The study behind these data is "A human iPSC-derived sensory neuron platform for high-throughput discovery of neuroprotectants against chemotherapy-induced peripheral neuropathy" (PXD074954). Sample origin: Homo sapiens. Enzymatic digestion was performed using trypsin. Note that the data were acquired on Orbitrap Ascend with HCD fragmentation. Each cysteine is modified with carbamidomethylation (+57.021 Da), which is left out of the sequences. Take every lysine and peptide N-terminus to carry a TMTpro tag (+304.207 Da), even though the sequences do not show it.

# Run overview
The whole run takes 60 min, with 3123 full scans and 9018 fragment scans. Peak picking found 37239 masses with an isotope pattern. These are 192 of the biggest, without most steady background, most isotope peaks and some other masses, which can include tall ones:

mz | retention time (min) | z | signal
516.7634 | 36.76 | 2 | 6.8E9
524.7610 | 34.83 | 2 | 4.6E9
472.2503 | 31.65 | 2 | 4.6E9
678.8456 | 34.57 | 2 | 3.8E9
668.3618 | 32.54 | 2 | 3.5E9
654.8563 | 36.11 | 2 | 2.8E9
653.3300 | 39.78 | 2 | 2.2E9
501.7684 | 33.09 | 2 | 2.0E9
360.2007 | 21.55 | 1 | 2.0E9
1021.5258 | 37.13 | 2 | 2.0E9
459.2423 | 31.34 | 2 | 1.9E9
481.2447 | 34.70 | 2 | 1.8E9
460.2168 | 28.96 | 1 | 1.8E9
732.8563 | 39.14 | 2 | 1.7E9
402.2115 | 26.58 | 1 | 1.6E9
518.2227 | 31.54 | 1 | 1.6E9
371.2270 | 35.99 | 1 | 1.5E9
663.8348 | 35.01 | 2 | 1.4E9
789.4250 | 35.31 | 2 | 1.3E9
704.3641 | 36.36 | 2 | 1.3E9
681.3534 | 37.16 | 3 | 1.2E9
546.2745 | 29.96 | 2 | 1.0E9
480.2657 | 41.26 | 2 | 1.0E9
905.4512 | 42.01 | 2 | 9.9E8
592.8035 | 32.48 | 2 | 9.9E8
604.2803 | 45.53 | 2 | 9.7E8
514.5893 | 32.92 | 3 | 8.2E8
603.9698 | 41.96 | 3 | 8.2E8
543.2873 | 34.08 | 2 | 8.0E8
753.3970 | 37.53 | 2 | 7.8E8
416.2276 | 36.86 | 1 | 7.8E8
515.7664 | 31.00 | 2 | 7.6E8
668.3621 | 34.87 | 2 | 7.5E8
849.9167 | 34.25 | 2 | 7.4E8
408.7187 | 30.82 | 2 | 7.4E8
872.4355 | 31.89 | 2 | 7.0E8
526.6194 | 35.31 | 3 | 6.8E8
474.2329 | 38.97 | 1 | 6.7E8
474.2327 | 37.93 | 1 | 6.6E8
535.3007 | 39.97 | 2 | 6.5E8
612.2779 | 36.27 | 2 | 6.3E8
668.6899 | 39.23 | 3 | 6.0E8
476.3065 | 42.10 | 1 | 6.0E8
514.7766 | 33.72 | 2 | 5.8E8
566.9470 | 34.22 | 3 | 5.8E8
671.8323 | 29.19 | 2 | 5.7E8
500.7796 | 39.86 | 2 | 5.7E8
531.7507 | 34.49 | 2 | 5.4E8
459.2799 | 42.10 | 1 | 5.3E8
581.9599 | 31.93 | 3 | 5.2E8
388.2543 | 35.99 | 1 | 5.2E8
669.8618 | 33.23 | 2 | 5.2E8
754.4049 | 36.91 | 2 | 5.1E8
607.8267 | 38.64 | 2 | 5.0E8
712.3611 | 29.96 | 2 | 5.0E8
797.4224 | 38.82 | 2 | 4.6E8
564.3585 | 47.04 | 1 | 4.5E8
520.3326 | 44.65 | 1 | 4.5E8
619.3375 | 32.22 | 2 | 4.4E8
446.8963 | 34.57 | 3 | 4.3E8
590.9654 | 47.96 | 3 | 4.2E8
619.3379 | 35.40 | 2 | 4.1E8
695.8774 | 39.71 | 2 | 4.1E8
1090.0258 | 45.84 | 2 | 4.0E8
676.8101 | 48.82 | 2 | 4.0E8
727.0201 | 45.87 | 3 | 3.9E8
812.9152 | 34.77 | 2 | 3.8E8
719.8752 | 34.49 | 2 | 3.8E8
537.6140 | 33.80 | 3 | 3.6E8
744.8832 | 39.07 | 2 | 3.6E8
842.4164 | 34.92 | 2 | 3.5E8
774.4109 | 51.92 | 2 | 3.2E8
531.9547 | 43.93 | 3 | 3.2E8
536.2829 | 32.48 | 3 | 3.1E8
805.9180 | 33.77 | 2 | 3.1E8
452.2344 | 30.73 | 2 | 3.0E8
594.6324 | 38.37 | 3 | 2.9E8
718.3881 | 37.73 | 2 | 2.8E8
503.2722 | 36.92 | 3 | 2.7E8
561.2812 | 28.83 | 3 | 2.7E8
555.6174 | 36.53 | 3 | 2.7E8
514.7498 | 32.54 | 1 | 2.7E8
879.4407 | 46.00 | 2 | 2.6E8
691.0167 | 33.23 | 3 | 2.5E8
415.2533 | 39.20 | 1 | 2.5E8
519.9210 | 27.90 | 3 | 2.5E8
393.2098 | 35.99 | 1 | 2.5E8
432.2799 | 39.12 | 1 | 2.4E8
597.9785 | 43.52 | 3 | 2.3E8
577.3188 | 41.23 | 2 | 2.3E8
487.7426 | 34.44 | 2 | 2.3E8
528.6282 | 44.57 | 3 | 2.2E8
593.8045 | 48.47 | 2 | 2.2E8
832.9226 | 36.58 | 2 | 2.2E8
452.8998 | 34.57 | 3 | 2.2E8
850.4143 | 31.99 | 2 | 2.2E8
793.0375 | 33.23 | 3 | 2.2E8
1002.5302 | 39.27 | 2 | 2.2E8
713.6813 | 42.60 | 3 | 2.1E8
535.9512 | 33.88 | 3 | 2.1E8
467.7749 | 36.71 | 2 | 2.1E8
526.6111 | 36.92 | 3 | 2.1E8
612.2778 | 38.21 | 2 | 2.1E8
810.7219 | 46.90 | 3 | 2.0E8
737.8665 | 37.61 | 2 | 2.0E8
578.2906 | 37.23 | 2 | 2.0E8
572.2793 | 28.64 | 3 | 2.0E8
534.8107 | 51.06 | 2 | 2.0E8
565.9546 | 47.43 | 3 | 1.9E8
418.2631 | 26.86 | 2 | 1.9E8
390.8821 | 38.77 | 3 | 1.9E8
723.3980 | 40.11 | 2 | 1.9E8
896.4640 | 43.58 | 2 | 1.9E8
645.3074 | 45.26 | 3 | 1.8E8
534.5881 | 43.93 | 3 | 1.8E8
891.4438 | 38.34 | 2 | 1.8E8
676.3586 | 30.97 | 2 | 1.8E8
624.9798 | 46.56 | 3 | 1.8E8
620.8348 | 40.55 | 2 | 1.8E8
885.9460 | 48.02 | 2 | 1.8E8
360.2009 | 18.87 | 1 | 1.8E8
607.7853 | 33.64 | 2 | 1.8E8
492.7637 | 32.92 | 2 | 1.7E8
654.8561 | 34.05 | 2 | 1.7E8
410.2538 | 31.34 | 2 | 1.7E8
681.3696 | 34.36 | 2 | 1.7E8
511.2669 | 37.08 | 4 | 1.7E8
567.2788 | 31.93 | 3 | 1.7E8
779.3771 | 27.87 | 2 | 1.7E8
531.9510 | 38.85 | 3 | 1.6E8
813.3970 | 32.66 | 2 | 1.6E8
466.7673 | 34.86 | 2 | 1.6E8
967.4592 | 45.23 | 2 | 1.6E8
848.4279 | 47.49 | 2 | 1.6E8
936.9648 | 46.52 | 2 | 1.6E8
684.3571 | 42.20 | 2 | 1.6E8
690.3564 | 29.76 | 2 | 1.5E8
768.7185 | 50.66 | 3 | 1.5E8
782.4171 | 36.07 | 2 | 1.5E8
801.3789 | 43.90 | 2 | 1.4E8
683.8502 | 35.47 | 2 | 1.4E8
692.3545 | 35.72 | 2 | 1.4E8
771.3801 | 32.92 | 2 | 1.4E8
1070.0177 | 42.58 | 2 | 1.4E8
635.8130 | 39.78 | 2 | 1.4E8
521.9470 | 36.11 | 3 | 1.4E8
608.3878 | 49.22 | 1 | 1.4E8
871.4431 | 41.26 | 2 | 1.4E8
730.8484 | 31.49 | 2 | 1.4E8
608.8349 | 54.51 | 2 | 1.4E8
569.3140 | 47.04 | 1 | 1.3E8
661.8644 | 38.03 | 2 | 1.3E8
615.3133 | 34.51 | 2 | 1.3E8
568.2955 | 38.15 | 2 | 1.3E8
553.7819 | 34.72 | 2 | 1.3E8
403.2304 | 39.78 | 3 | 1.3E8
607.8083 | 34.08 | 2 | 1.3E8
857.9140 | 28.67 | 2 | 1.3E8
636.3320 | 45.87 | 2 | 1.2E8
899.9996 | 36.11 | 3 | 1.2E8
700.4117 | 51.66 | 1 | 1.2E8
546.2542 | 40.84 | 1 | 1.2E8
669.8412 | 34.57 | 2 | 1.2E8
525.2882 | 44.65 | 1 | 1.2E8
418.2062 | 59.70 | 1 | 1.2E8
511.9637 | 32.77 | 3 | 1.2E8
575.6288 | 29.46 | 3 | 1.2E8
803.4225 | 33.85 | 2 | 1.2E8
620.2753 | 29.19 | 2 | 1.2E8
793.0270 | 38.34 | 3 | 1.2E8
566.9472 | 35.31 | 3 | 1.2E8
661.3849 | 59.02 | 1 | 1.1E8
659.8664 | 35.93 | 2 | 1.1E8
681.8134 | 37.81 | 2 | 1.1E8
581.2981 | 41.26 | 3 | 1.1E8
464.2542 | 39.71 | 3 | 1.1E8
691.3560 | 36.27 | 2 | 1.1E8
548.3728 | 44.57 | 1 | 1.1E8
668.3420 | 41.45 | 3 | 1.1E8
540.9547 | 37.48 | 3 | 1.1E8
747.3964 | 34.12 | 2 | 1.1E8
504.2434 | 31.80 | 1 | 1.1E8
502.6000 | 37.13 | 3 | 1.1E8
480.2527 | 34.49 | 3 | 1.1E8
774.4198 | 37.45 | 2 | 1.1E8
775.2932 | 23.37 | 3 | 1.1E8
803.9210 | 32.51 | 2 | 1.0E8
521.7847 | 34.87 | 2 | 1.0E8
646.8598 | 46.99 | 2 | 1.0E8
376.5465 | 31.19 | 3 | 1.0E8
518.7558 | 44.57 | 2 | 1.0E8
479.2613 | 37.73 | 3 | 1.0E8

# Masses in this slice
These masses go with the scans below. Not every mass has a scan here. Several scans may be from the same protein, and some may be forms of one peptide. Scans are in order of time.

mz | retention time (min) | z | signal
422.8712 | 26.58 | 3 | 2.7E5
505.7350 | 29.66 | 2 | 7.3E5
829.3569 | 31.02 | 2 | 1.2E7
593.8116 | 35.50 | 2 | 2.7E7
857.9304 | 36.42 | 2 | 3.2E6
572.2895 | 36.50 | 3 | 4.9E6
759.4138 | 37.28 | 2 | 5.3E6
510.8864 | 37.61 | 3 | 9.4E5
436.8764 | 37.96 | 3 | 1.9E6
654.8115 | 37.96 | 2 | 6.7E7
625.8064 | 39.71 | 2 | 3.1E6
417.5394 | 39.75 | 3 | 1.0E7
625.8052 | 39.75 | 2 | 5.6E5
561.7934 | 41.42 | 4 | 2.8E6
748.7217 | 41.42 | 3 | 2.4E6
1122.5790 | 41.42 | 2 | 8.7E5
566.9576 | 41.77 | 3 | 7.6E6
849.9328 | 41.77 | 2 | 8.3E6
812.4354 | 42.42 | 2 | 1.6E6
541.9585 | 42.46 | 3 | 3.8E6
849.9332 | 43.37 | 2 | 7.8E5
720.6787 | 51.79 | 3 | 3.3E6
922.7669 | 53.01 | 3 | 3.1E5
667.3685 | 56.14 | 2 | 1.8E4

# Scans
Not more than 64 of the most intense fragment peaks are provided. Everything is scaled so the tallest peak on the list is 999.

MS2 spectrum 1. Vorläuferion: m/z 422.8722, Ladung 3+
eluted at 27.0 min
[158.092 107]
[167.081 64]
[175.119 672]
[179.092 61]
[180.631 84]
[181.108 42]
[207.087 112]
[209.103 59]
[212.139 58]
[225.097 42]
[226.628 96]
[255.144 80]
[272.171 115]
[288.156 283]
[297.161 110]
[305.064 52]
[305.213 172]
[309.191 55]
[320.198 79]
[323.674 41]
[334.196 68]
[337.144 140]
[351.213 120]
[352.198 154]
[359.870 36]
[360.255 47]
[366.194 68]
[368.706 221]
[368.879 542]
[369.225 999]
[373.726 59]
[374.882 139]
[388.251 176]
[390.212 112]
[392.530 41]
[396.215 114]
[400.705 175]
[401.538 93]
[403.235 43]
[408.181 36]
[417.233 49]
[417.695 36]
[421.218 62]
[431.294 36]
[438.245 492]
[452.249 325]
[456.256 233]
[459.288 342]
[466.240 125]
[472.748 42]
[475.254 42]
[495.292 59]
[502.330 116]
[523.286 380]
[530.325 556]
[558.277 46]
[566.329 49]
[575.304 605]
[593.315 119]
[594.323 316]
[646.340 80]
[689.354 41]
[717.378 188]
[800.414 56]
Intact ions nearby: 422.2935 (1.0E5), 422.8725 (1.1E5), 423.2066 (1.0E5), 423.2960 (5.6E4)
Ranking:
#1 M[+15.9949]AAHS[+79.9663]PPR, probability 0.99
What each peak is:
158.092 → y1-NH3
175.119 → y1
181.108 → AH-CO internal
209.103 → AH internal
225.097 → y5+++
255.144 → y2-NH3
272.171 → y2
288.156 → y5-H3PO4++
305.064 → HS[+79.9663] internal
305.213 → cleaved tag
323.674 → y6-H3PO4++
337.144 → y5++
351.213 → y3-H2O
352.198 → y3-NH3
366.194 → b4++
369.225 → y3
390.212 → p-H3PO4+++
400.705 → b5-H3PO4++
401.538 → p-CH4SO+++
408.181 → y7++
438.245 → y4-H3PO4
452.249 → b1
459.288 → b2-CH4SO
495.292 → a2
523.286 → b2
530.325 → b3-CH4SO
566.329 → a3
575.304 → y5-H3PO4
594.323 → b3
646.340 → y6-H3PO4
717.378 → y7-H3PO4

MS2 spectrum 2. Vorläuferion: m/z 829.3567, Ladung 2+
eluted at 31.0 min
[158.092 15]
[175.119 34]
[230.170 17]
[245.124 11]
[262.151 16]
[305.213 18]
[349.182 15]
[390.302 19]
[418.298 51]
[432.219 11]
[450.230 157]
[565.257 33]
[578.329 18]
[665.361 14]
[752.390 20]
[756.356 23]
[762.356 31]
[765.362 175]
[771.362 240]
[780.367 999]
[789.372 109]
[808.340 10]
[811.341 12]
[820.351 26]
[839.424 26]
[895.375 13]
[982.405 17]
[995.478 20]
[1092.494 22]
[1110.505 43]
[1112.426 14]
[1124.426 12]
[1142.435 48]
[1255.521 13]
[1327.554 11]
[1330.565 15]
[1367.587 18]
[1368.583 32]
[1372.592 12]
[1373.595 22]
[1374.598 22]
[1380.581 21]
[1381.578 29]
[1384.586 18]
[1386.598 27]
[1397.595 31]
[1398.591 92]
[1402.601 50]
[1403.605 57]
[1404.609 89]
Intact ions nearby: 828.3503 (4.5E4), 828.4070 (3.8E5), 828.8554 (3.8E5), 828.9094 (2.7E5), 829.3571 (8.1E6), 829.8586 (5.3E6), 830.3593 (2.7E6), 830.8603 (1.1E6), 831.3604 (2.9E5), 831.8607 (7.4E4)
Ranking:
#1 LCSSSS[+79.9663]SDTSSR, probability 0.50
#2 LCSSSSS[+79.9663]DTSSR, probability 0.45
These differ only in where the modification sits.
What each peak is (top candidate):
158.092 → y1-NH3
175.119 → y1
245.124 → y2-NH3
262.151 → y2
305.213 → cleaved tag
349.182 → y3
390.302 → a1
418.298 → b1
432.219 → y4-H2O
450.230 → y4
565.257 → y5
578.329 → b2
665.361 → b3
752.390 → b4
780.367 → p-H3PO4++
808.340 → y8-H3PO4
820.351 → p-H2O++
839.424 → b5
895.375 → y9-H3PO4
982.405 → y10-H3PO4
995.478 → b7-H3PO4
1110.505 → b8-H3PO4
1142.435 → y11-H3PO4

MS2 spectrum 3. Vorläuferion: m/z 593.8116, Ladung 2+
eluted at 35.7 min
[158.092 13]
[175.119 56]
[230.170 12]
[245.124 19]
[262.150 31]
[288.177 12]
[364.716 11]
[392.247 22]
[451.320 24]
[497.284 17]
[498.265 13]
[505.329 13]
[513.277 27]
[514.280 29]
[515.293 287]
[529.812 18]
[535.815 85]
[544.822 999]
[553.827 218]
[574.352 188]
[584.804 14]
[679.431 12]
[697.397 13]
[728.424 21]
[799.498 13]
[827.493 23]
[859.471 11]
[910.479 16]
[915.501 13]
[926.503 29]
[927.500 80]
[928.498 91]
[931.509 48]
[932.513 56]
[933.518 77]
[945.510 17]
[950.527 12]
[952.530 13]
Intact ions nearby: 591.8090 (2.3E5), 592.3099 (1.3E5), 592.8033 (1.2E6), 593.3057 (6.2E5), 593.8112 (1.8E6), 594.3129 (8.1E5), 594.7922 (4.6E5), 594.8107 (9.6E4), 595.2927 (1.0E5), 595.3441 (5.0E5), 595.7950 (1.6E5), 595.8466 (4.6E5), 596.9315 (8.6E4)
Ranking:
#1 SLS[+79.9663]PGVSR, probability 0.99
What each peak is:
158.092 → y1-NH3
175.119 → y1
245.124 → y2-NH3
262.150 → y2
392.247 → b1
497.284 → y5-H2O
498.265 → y5-NH3
505.329 → b2
515.293 → y5
544.822 → p-H3PO4++
574.352 → b3-H3PO4
584.804 → p-H2O++
697.397 → y7-H3PO4
728.424 → b5-H3PO4
827.493 → b6-H3PO4

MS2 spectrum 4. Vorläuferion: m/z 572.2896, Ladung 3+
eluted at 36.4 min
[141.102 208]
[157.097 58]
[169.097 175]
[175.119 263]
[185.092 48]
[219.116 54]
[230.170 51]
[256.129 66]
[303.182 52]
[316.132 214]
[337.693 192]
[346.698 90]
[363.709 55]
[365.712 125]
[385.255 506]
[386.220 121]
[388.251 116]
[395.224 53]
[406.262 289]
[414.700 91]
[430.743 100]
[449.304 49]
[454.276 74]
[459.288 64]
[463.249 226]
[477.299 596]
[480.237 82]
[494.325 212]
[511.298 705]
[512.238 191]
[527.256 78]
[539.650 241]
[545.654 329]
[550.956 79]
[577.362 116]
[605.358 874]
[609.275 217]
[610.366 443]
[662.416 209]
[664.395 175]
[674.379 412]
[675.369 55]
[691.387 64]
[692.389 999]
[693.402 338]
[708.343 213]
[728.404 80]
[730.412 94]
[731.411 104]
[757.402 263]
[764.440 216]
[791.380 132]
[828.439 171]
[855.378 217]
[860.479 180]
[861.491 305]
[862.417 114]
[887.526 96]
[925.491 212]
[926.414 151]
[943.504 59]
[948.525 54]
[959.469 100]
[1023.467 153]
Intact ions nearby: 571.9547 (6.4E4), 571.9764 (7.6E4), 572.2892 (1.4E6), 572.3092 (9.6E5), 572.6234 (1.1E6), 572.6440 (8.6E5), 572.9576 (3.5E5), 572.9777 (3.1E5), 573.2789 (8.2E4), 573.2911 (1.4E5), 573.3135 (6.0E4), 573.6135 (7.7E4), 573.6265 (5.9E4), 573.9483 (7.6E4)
Ranking:
#1 TAQSPAM[+15.9949]VGS[+79.9663]PIR, probability 0.99
What each peak is:
141.102 → PA-CO internal
157.097 → VG internal
169.097 → PA internal
175.119 → y1
185.092 → SP internal
256.129 → SPA internal
316.132 → PAM[+15.9949] internal
385.255 → y3
406.262 → b1
449.304 → a2
454.276 → y4-H3PO4
459.288 → b2-H2O
463.249 → y9-H3PO4++
477.299 → b2
480.237 → y9-CH4SO++
511.298 → y5-H3PO4
512.238 → y9++
550.956 → p-CH4SO+++
577.362 → a3
605.358 → b3
609.275 → y5
610.366 → y6-H3PO4
664.395 → a4
674.379 → b4-H2O
675.369 → b4-NH3
692.389 → b4
708.343 → y6
757.402 → y7-H3PO4
791.380 → y7-CH4SO
828.439 → y8-H3PO4
855.378 → y7
860.479 → b6
862.417 → y8-CH4SO
925.491 → y9-H3PO4
926.414 → y8
959.469 → y9-CH4SO
1023.467 → y9

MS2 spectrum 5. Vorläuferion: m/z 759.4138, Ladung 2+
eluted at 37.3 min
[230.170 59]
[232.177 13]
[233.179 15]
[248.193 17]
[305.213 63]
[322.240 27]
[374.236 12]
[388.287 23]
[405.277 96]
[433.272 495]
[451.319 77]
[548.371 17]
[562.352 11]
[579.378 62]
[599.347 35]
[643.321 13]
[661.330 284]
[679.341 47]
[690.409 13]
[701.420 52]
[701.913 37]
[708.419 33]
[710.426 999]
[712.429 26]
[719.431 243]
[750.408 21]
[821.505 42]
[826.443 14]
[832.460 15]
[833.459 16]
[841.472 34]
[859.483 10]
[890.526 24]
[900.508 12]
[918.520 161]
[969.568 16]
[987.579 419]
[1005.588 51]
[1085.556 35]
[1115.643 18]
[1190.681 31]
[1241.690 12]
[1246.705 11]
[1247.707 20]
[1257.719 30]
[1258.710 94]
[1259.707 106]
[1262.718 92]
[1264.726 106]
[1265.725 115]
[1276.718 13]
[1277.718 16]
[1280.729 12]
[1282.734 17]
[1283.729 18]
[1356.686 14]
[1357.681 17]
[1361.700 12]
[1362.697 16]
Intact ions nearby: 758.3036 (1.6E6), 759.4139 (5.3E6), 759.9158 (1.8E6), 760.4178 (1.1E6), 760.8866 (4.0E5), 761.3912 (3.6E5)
Ranking:
#1 QPS[+79.9663]LEQK, probability 0.99
What each peak is:
305.213 → cleaved tag
405.277 → a1
433.272 → b1
451.319 → y1
562.352 → y2-NH3
579.378 → y2
599.347 → b3-H3PO4
690.409 → y3-H2O
708.419 → y3
710.426 → p-H3PO4++
712.429 → b4-H3PO4
750.408 → p-H2O++
821.505 → y4
841.472 → b5-H3PO4
890.526 → y5-H3PO4
987.579 → y6-H3PO4
1085.556 → y6

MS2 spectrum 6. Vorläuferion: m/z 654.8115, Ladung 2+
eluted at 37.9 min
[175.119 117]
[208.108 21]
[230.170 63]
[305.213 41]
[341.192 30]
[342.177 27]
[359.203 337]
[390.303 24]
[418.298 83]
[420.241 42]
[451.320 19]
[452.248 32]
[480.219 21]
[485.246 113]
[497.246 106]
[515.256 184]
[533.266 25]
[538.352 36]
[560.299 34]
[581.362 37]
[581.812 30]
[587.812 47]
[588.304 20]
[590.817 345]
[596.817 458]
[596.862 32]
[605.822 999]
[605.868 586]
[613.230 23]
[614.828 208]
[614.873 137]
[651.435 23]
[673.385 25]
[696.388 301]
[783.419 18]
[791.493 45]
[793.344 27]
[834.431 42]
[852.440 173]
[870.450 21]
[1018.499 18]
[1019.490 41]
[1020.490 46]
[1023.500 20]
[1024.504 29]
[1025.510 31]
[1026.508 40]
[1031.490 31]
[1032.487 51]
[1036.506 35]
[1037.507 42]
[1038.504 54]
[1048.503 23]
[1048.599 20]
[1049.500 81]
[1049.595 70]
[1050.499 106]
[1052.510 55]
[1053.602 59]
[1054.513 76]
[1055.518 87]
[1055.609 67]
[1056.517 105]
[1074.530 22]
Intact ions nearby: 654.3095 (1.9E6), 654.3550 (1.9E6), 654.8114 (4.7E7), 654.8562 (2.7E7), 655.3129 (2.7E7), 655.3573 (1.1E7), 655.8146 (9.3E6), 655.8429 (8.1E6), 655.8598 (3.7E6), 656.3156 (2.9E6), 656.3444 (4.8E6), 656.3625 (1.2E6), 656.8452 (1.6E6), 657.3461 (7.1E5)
Ranking:
#1 LYDSS[+79.9663]PSR, probability 0.98
What each peak is:
175.119 → y1
305.213 → cleaved tag
341.192 → y3-H2O
342.177 → y3-NH3
359.203 → y3
390.303 → a1
418.298 → b1
515.256 → y5-H3PO4
581.362 → b2
605.822 → p-H3PO4++
613.230 → y5
696.388 → b3
783.419 → b4
793.344 → y7-H3PO4
852.440 → b5-H3PO4

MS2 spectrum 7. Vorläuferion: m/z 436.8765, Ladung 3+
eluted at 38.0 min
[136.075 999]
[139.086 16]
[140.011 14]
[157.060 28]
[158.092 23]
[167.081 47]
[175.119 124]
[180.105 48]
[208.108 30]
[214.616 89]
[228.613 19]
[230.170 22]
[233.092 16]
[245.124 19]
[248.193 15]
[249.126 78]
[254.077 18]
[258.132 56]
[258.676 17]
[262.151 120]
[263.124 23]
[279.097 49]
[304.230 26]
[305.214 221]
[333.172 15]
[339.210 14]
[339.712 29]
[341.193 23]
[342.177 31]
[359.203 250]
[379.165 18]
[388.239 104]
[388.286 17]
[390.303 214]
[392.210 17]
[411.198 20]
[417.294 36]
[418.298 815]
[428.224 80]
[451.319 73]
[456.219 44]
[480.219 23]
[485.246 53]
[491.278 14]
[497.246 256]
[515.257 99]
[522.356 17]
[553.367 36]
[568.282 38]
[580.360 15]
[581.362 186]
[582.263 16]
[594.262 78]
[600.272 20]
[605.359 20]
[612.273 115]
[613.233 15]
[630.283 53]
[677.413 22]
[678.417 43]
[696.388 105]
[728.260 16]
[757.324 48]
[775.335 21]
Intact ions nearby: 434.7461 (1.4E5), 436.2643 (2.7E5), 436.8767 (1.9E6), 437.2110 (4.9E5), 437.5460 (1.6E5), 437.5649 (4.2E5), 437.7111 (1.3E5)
The same neutral mass as scan 6, in a different charge state and at about the same time. Recurring here: that scan's b1, b2, b3, y1, y3 and y5.
Ranking:
#1 LYDSS[+79.9663]PSR, probability 0.98
What each peak is:
136.075 → Imm-Y
158.092 → y1-NH3
175.119 → y1
180.105 → y3++
214.616 → y4-H3PO4++
245.124 → y2-NH3
258.132 → y5-H3PO4++
262.151 → y2
279.097 → YD internal
305.214 → cleaved tag
341.193 → y3-H2O
342.177 → y3-NH3
359.203 → y3
390.303 → a1
418.298 → b1
428.224 → y4-H3PO4
515.257 → y5-H3PO4
553.367 → a2
581.362 → b2
613.233 → y5
630.283 → y6-H3PO4
696.388 → b3
728.260 → y6

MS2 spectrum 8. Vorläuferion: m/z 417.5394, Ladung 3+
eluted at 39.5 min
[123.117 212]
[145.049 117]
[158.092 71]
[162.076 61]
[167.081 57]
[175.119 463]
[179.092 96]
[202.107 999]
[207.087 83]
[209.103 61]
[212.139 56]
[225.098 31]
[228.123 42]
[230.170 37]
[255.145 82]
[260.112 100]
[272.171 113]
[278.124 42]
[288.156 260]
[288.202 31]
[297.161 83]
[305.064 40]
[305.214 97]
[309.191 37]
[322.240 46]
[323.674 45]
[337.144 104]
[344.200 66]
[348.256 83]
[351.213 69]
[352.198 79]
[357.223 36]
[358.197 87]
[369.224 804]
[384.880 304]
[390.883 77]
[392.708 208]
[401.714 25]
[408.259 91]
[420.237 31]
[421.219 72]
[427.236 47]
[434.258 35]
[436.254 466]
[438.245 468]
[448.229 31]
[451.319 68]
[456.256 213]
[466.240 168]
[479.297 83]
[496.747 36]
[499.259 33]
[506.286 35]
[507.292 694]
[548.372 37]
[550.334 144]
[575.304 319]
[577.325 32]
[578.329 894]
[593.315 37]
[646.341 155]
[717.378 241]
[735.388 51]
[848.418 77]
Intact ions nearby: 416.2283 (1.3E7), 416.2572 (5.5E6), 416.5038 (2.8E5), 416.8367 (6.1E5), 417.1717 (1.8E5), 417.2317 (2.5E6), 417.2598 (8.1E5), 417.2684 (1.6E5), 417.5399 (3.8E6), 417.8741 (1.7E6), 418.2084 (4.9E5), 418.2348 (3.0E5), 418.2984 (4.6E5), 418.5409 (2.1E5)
Relative to scan 1, the neutral mass is about 16.00 Da lighter. Recurring here: that scan's y1, y2, y3, y5++ and y5+++. Moved by the same mass, divided by the ion's charge: scan 1's b1 to 436.254, b2 to 507.292, b3 to 578.329, b4++ to 358.197.
Ranking:
#1 MAAHS[+79.9663]PPR, probability 0.99
What each peak is:
158.092 → y1-NH3
175.119 → y1
209.103 → AH internal
225.098 → y5+++
255.145 → y2-NH3
272.171 → y2
288.156 → y5-H3PO4++
305.064 → HS[+79.9663] internal
305.214 → cleaved tag
323.674 → y6-H3PO4++
337.144 → y5++
351.213 → y3-H2O
352.198 → y3-NH3
358.197 → b4++
369.224 → y3
384.880 → p-H3PO4+++
392.708 → b5-H3PO4++
408.259 → a1
436.254 → b1
438.245 → y4-H3PO4
479.297 → a2
507.292 → b2
550.334 → a3
575.304 → y5-H3PO4
578.329 → b3
646.341 → y6-H3PO4
717.378 → y7-H3PO4

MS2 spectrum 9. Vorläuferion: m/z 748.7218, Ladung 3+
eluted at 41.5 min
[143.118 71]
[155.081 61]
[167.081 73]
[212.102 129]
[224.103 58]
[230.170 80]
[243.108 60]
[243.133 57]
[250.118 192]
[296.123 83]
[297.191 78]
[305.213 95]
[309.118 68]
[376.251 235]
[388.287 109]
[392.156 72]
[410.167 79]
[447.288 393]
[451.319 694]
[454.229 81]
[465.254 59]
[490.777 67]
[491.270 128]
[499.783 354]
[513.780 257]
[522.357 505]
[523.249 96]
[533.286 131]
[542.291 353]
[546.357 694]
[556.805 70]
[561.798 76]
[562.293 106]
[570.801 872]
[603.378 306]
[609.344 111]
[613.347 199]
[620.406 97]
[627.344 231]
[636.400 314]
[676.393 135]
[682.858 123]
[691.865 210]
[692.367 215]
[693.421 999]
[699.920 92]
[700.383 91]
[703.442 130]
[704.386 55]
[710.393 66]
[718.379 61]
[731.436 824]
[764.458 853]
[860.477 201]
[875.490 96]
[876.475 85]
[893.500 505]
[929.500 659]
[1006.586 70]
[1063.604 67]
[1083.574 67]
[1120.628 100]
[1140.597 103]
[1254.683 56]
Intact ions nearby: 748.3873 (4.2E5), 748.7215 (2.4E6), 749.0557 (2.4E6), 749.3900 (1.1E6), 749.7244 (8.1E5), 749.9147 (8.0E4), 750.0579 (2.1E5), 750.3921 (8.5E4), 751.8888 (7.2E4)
Ranking:
#1 AAVGQES[+79.9663]PGGLEAGNAK, probability 0.99
What each peak is:
155.081 → PG internal
212.102 → PGG internal
243.108 → AGN internal
243.133 → LE internal
305.213 → cleaved tag
376.251 → b1
447.288 → b2
451.319 → y1
454.229 → PGGLE internal
522.357 → y2
546.357 → b3
603.378 → b4
609.344 → y10++
636.400 → y3
676.393 → y4-NH3
693.421 → y4
703.442 → a5
731.436 → b5
764.458 → y5
860.477 → b6
875.490 → y6-H2O
876.475 → y6-NH3
893.500 → y6
929.500 → b7-H3PO4
1006.586 → y7
1063.604 → y8
1083.574 → b9-H3PO4
1120.628 → y9
1140.597 → b10-H3PO4

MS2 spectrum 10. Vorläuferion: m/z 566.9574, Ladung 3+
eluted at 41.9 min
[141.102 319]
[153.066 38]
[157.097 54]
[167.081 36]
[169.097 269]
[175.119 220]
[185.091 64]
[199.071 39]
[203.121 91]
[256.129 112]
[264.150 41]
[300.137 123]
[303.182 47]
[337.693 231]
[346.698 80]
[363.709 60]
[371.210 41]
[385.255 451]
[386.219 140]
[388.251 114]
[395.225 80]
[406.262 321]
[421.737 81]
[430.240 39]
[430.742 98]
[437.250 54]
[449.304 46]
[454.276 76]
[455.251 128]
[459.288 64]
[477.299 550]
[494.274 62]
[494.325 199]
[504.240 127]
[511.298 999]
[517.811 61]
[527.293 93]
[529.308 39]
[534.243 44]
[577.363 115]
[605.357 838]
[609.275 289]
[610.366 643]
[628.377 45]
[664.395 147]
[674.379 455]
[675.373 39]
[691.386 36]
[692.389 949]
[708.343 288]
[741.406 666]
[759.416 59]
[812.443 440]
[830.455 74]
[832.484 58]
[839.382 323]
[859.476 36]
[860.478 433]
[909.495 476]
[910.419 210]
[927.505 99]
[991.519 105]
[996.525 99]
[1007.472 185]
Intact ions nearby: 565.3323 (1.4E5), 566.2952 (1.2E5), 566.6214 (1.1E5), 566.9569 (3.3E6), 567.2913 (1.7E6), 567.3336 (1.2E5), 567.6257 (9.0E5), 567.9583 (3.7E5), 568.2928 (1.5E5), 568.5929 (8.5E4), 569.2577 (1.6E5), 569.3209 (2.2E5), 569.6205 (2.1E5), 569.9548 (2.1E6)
Relative to scan 4, this peptide measures about 16.00 Da lighter. Recurring here: scan 4's b2, b3, b4, b6, y1, y3, y5 and y6. Moved by the same mass, divided by the ion's charge: that scan's y7 to 839.382, y8 to 910.419, y9 to 1007.472, y9++ to 504.240.
Ranking:
#1 TAQSPAMVGS[+79.9663]PIR, probability 0.99
What each peak is:
141.102 → PA-CO internal
157.097 → VG internal
167.081 → SP-H2O internal
169.097 → PA internal
175.119 → y1
185.091 → SP internal
256.129 → SPA internal
300.137 → PAM internal
371.210 → y7-H3PO4++
385.255 → y3
406.262 → b1
449.304 → a2
454.276 → y4-H3PO4
455.251 → y9-H3PO4++
459.288 → b2-H2O
477.299 → b2
504.240 → y9++
511.298 → y5-H3PO4
534.243 → y4-H2O
577.363 → a3
605.357 → b3
609.275 → y5
610.366 → y6-H3PO4
664.395 → a4
674.379 → b4-H2O
692.389 → b4
708.343 → y6
741.406 → y7-H3PO4
812.443 → y8-H3PO4
832.484 → a6
839.382 → y7
860.478 → b6
909.495 → y9-H3PO4
910.419 → y8
991.519 → b7
996.525 → y10-H3PO4
1007.472 → y9

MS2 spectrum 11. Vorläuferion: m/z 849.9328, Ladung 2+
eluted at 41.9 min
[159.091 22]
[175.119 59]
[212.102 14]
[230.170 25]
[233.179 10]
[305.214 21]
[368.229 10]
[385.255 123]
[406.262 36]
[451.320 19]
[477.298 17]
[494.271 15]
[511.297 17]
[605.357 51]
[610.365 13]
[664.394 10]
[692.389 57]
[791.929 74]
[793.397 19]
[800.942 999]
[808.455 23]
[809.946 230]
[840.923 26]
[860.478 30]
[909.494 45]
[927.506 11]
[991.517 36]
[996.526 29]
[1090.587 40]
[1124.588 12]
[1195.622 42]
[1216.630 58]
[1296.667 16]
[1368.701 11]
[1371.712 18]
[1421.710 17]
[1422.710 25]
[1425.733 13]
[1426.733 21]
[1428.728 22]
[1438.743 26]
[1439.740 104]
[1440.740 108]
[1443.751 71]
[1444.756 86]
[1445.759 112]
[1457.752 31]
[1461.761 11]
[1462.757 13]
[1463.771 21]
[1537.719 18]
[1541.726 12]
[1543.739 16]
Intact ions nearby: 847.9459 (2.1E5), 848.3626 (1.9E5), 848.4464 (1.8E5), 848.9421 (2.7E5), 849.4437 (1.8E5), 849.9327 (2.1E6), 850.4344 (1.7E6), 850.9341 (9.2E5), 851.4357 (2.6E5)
The same neutral mass as scan 10, at another charge and at about the same time. Shared peaks include that scan's b1, b2, b3, b4, b6, b7, y1 and y3.
Ranking:
#1 TAQSPAMVGS[+79.9663]PIR, probability 0.99
What each peak is:
175.119 → y1
305.214 → cleaved tag
368.229 → y3-NH3
385.255 → y3
406.262 → b1
477.298 → b2
511.297 → y5-H3PO4
605.357 → b3
610.365 → y6-H3PO4
664.394 → a4
692.389 → b4
800.942 → p-H3PO4++
840.923 → p-H2O++
860.478 → b6
909.494 → y9-H3PO4
991.517 → b7
996.526 → y10-H3PO4
1090.587 → b8
1124.588 → y11-H3PO4
1195.622 → y12-H3PO4
1216.630 → b10-H3PO4

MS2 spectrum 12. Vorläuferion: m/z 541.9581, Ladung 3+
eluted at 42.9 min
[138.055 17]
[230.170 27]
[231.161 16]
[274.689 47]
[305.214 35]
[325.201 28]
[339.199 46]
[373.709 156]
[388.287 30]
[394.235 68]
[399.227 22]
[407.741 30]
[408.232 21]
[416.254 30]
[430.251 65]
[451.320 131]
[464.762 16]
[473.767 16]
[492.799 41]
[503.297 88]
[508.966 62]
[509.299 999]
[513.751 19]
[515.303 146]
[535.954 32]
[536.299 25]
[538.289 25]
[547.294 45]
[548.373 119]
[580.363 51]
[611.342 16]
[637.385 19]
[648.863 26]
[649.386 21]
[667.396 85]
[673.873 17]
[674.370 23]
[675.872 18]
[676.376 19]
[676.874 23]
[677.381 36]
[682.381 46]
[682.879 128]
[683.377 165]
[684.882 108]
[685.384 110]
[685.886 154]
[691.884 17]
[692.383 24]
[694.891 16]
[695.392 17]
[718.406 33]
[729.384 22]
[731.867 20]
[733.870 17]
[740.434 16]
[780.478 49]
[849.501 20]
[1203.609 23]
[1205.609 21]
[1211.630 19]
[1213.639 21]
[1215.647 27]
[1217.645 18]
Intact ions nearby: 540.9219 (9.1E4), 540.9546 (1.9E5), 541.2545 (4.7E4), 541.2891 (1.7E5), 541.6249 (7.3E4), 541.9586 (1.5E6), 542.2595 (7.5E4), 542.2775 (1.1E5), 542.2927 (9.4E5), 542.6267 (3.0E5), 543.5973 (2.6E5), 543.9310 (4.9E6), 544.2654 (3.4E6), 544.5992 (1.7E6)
Ranking:
#1 RSES[+79.9663]LSEK, probability 0.99
What each peak is:
231.161 → b1++
305.214 → cleaved tag
339.199 → b3++
373.709 → b4-H3PO4++
430.251 → b5-H3PO4++
451.320 → y1
473.767 → b6-H3PO4++
509.299 → p-H3PO4+++
513.751 → b6-H2O++
535.954 → p-H2O+++
538.289 → b7-H3PO4++
580.363 → y2
649.386 → y3-H2O
667.396 → y3
780.478 → y4
849.501 → y5-H3PO4

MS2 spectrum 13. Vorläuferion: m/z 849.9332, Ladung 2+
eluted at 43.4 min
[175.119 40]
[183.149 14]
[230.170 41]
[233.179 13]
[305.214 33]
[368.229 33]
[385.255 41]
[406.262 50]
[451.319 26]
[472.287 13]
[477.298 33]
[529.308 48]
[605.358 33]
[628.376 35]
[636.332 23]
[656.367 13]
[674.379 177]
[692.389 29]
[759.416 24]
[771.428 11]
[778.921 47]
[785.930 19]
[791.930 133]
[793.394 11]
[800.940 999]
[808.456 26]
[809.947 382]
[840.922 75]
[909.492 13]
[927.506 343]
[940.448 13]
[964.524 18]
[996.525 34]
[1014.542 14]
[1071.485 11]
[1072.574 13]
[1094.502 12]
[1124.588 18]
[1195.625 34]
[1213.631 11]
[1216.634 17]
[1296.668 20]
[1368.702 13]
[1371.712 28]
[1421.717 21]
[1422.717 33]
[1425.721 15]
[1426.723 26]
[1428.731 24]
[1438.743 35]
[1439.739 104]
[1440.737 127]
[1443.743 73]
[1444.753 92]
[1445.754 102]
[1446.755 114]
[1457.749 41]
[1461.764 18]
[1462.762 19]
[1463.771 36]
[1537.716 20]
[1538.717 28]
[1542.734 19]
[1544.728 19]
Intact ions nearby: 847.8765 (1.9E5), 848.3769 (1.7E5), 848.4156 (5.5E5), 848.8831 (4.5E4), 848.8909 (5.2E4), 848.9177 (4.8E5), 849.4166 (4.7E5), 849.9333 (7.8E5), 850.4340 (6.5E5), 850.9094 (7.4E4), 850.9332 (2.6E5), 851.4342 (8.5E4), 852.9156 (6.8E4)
The same precursor as scan 11. A modification may sit on another residue here, which would move the fragments between the two sites. Recurring here: that scan's b1, b2, b3, y1 and y3.
Ranking:
#1 TAQS[+79.9663]PAMVGSPIR, probability 0.99
What each peak is:
175.119 → y1
305.214 → cleaved tag
368.229 → y3-NH3
385.255 → y3
406.262 → b1
472.287 → y4
477.298 → b2
529.308 → y5
605.358 → b3
628.376 → y6
674.379 → b4-H3PO4
759.416 → y7
771.428 → b5-H3PO4
800.940 → p-H3PO4++
840.922 → p-H2O++
909.492 → y9-H2O
927.506 → y9
940.448 → b6
996.525 → y10-H3PO4
1071.485 → b7
1072.574 → b8-H3PO4
1094.502 → y10
1124.588 → y11-H3PO4
1195.625 → y12-H3PO4
1216.634 → b10-H3PO4

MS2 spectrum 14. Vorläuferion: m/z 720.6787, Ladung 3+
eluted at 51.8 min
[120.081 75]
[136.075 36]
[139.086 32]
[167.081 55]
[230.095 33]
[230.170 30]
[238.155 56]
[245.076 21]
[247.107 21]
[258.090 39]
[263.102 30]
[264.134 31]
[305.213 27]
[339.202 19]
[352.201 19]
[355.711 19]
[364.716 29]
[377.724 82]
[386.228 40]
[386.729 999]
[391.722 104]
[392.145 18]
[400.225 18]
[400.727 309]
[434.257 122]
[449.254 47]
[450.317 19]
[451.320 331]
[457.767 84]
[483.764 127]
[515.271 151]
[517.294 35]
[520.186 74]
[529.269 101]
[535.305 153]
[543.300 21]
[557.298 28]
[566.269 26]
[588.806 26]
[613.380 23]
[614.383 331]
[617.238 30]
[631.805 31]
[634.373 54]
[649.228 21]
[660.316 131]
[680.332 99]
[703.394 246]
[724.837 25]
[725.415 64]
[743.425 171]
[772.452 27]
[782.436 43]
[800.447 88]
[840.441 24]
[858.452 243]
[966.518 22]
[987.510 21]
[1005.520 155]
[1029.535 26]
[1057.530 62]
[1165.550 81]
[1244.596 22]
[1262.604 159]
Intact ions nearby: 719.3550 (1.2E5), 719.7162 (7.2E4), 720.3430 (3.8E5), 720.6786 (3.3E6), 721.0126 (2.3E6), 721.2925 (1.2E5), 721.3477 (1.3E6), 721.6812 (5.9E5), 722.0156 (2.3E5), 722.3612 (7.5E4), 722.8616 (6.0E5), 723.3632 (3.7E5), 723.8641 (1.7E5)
Ranking:
#1 ETVS[+79.9663]PPCFDEYK, probability 0.99
What each peak is:
120.081 → Imm-F
136.075 → Imm-Y
230.095 → PC-CO internal
245.076 → DE internal
258.090 → PC internal
263.102 → FD internal
305.213 → cleaved tag
392.145 → FDE internal
434.257 → b1
451.320 → y1
517.294 → b2-H2O
520.186 → PCFD internal
535.305 → b2
614.383 → y2
617.238 → PPCFD internal
631.805 → y7++
634.373 → b3
649.228 → PCFDE internal
680.332 → y8++
703.394 → b4-H3PO4
725.415 → y3-H2O
743.425 → y3
800.447 → b5-H3PO4
840.441 → y4-H2O
858.452 → y4
987.510 → y5-H2O
1005.520 → y5
1057.530 → b7-H3PO4
1165.550 → y6
1244.596 → y7-H2O
1262.604 → y7

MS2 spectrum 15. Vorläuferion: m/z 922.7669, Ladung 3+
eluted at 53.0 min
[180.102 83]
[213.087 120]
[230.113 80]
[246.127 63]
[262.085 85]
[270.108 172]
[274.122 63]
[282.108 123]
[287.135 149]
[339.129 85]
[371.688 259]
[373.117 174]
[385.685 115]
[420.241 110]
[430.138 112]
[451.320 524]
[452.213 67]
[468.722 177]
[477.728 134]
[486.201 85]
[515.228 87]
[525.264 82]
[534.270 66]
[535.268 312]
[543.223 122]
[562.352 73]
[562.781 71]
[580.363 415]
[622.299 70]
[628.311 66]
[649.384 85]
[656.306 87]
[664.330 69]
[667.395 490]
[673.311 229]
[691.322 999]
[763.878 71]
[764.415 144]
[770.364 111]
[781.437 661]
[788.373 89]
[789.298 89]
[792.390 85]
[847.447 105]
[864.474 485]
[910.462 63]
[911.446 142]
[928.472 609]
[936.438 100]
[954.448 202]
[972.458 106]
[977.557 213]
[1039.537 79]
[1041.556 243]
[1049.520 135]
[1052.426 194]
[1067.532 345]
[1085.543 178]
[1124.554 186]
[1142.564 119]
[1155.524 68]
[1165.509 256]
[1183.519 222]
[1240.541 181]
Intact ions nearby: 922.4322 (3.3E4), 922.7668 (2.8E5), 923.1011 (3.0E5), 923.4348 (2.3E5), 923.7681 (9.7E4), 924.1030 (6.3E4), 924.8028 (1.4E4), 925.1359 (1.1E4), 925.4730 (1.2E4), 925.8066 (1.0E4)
Ranking:
#1 DDSS[+79.9663]PPSLGPDCLIM[+15.9949]NSEK, probability 0.98
What each peak is:
213.087 → PD internal
246.127 → CL-CO internal
262.085 → M[+15.9949]N internal
270.108 → GPD internal
274.122 → CL internal
373.117 → PDC internal
420.241 → b1
430.138 → GPDC internal
451.320 → y1
486.201 → PDCL internal
535.268 → b2
562.352 → y2-H2O
580.363 → y2
622.299 → b3
649.384 → y3-H2O
667.395 → y3
691.322 → b4-H3PO4
763.878 → y10++
764.415 → y4-NH3
781.437 → y4
788.373 → b5-H3PO4
789.298 → b4
792.390 → y11++
864.474 → y5-CH4SO
910.462 → y5-H2O
911.446 → y5-NH3
928.472 → y5
972.458 → b7-H3PO4
977.557 → y6-CH4SO
1041.556 → y6
1052.426 → b7-H2O
1067.532 → y17-H3PO4++
1085.543 → b8-H3PO4
1142.564 → b9-H3PO4
1155.524 → a8
1165.509 → b8-H2O
1183.519 → b8
1240.541 → b9

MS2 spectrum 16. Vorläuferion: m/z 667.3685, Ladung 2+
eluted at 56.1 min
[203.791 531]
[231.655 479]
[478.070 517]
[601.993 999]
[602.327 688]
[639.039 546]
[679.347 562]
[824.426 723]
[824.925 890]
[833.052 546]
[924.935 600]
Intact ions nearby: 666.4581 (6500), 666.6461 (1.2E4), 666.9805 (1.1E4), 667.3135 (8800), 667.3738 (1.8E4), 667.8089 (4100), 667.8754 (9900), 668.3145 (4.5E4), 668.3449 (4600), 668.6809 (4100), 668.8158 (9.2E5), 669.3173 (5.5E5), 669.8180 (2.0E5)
Ranking: no reliable match

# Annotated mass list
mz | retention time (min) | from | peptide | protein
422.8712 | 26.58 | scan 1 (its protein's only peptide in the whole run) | M[+15.9949]AAHS[+79.9663]PPR | TTYH2 (rests on one peptide)
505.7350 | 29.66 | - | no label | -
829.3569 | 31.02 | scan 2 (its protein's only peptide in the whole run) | LCSSSS[+79.9663]SDTSSR (site uncertain) | ZC3HC1 (rests on one peptide)
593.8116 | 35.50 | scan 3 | SLS[+79.9663]PGVSR | ACIN1
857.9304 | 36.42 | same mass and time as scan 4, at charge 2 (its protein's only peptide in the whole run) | TAQSPAM[+15.9949]VGS[+79.9663]PIR | TAF3 (rests on one peptide)
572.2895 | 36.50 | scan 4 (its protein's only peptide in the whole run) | TAQSPAM[+15.9949]VGS[+79.9663]PIR | TAF3 (rests on one peptide)
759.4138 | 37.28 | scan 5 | QPS[+79.9663]LEQK | ACIN1
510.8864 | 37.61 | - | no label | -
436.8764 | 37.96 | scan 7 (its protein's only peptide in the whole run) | LYDSS[+79.9663]PSR | ZC3H12C (rests on one peptide)
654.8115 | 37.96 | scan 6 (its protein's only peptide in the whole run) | LYDSS[+79.9663]PSR | ZC3H12C (rests on one peptide)
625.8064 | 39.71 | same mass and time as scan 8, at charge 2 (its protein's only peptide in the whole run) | MAAHS[+79.9663]PPR | TTYH2 (rests on one peptide)
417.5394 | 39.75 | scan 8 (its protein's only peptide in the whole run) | MAAHS[+79.9663]PPR | TTYH2 (rests on one peptide)
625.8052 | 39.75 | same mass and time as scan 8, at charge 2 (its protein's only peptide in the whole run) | MAAHS[+79.9663]PPR | TTYH2 (rests on one peptide)
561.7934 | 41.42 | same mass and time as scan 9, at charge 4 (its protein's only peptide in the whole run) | AAVGQES[+79.9663]PGGLEAGNAK | PDS5A (rests on one peptide)
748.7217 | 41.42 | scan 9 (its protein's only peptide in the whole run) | AAVGQES[+79.9663]PGGLEAGNAK | PDS5A (rests on one peptide)
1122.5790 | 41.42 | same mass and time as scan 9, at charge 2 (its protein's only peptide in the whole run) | AAVGQES[+79.9663]PGGLEAGNAK | PDS5A (rests on one peptide)
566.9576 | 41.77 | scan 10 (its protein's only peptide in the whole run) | TAQSPAMVGS[+79.9663]PIR | TAF3 (rests on one peptide)
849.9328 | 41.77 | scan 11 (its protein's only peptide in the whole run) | TAQSPAMVGS[+79.9663]PIR | TAF3 (rests on one peptide)
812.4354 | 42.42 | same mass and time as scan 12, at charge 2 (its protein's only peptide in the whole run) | RSES[+79.9663]LSEK | SYNPO2 (rests on one peptide)
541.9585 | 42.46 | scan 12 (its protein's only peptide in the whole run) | RSES[+79.9663]LSEK | SYNPO2 (rests on one peptide)
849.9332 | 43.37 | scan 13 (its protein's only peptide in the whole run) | TAQS[+79.9663]PAMVGSPIR | TAF3 (rests on one peptide)
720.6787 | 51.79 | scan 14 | ETVS[+79.9663]PPCFDEYK | PRDM2
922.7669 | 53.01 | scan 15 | DDSS[+79.9663]PPSLGPDCLIM[+15.9949]NSEK | PRDM2
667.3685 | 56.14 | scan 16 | no label | -

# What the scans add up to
- Scans 3 and 5: 2 peptides of Apoptotic chromatin condensation inducer in the nucleus (ACIN1, Q9UKV3). These scans cover residues 549-555 and 655-662 of its 1341 residues.
- Scans 14 and 15: 2 peptides of PR domain zinc finger protein 2 (PRDM2, Q13029). These scans cover residues 444-462 and 793-804 of its 1718 residues.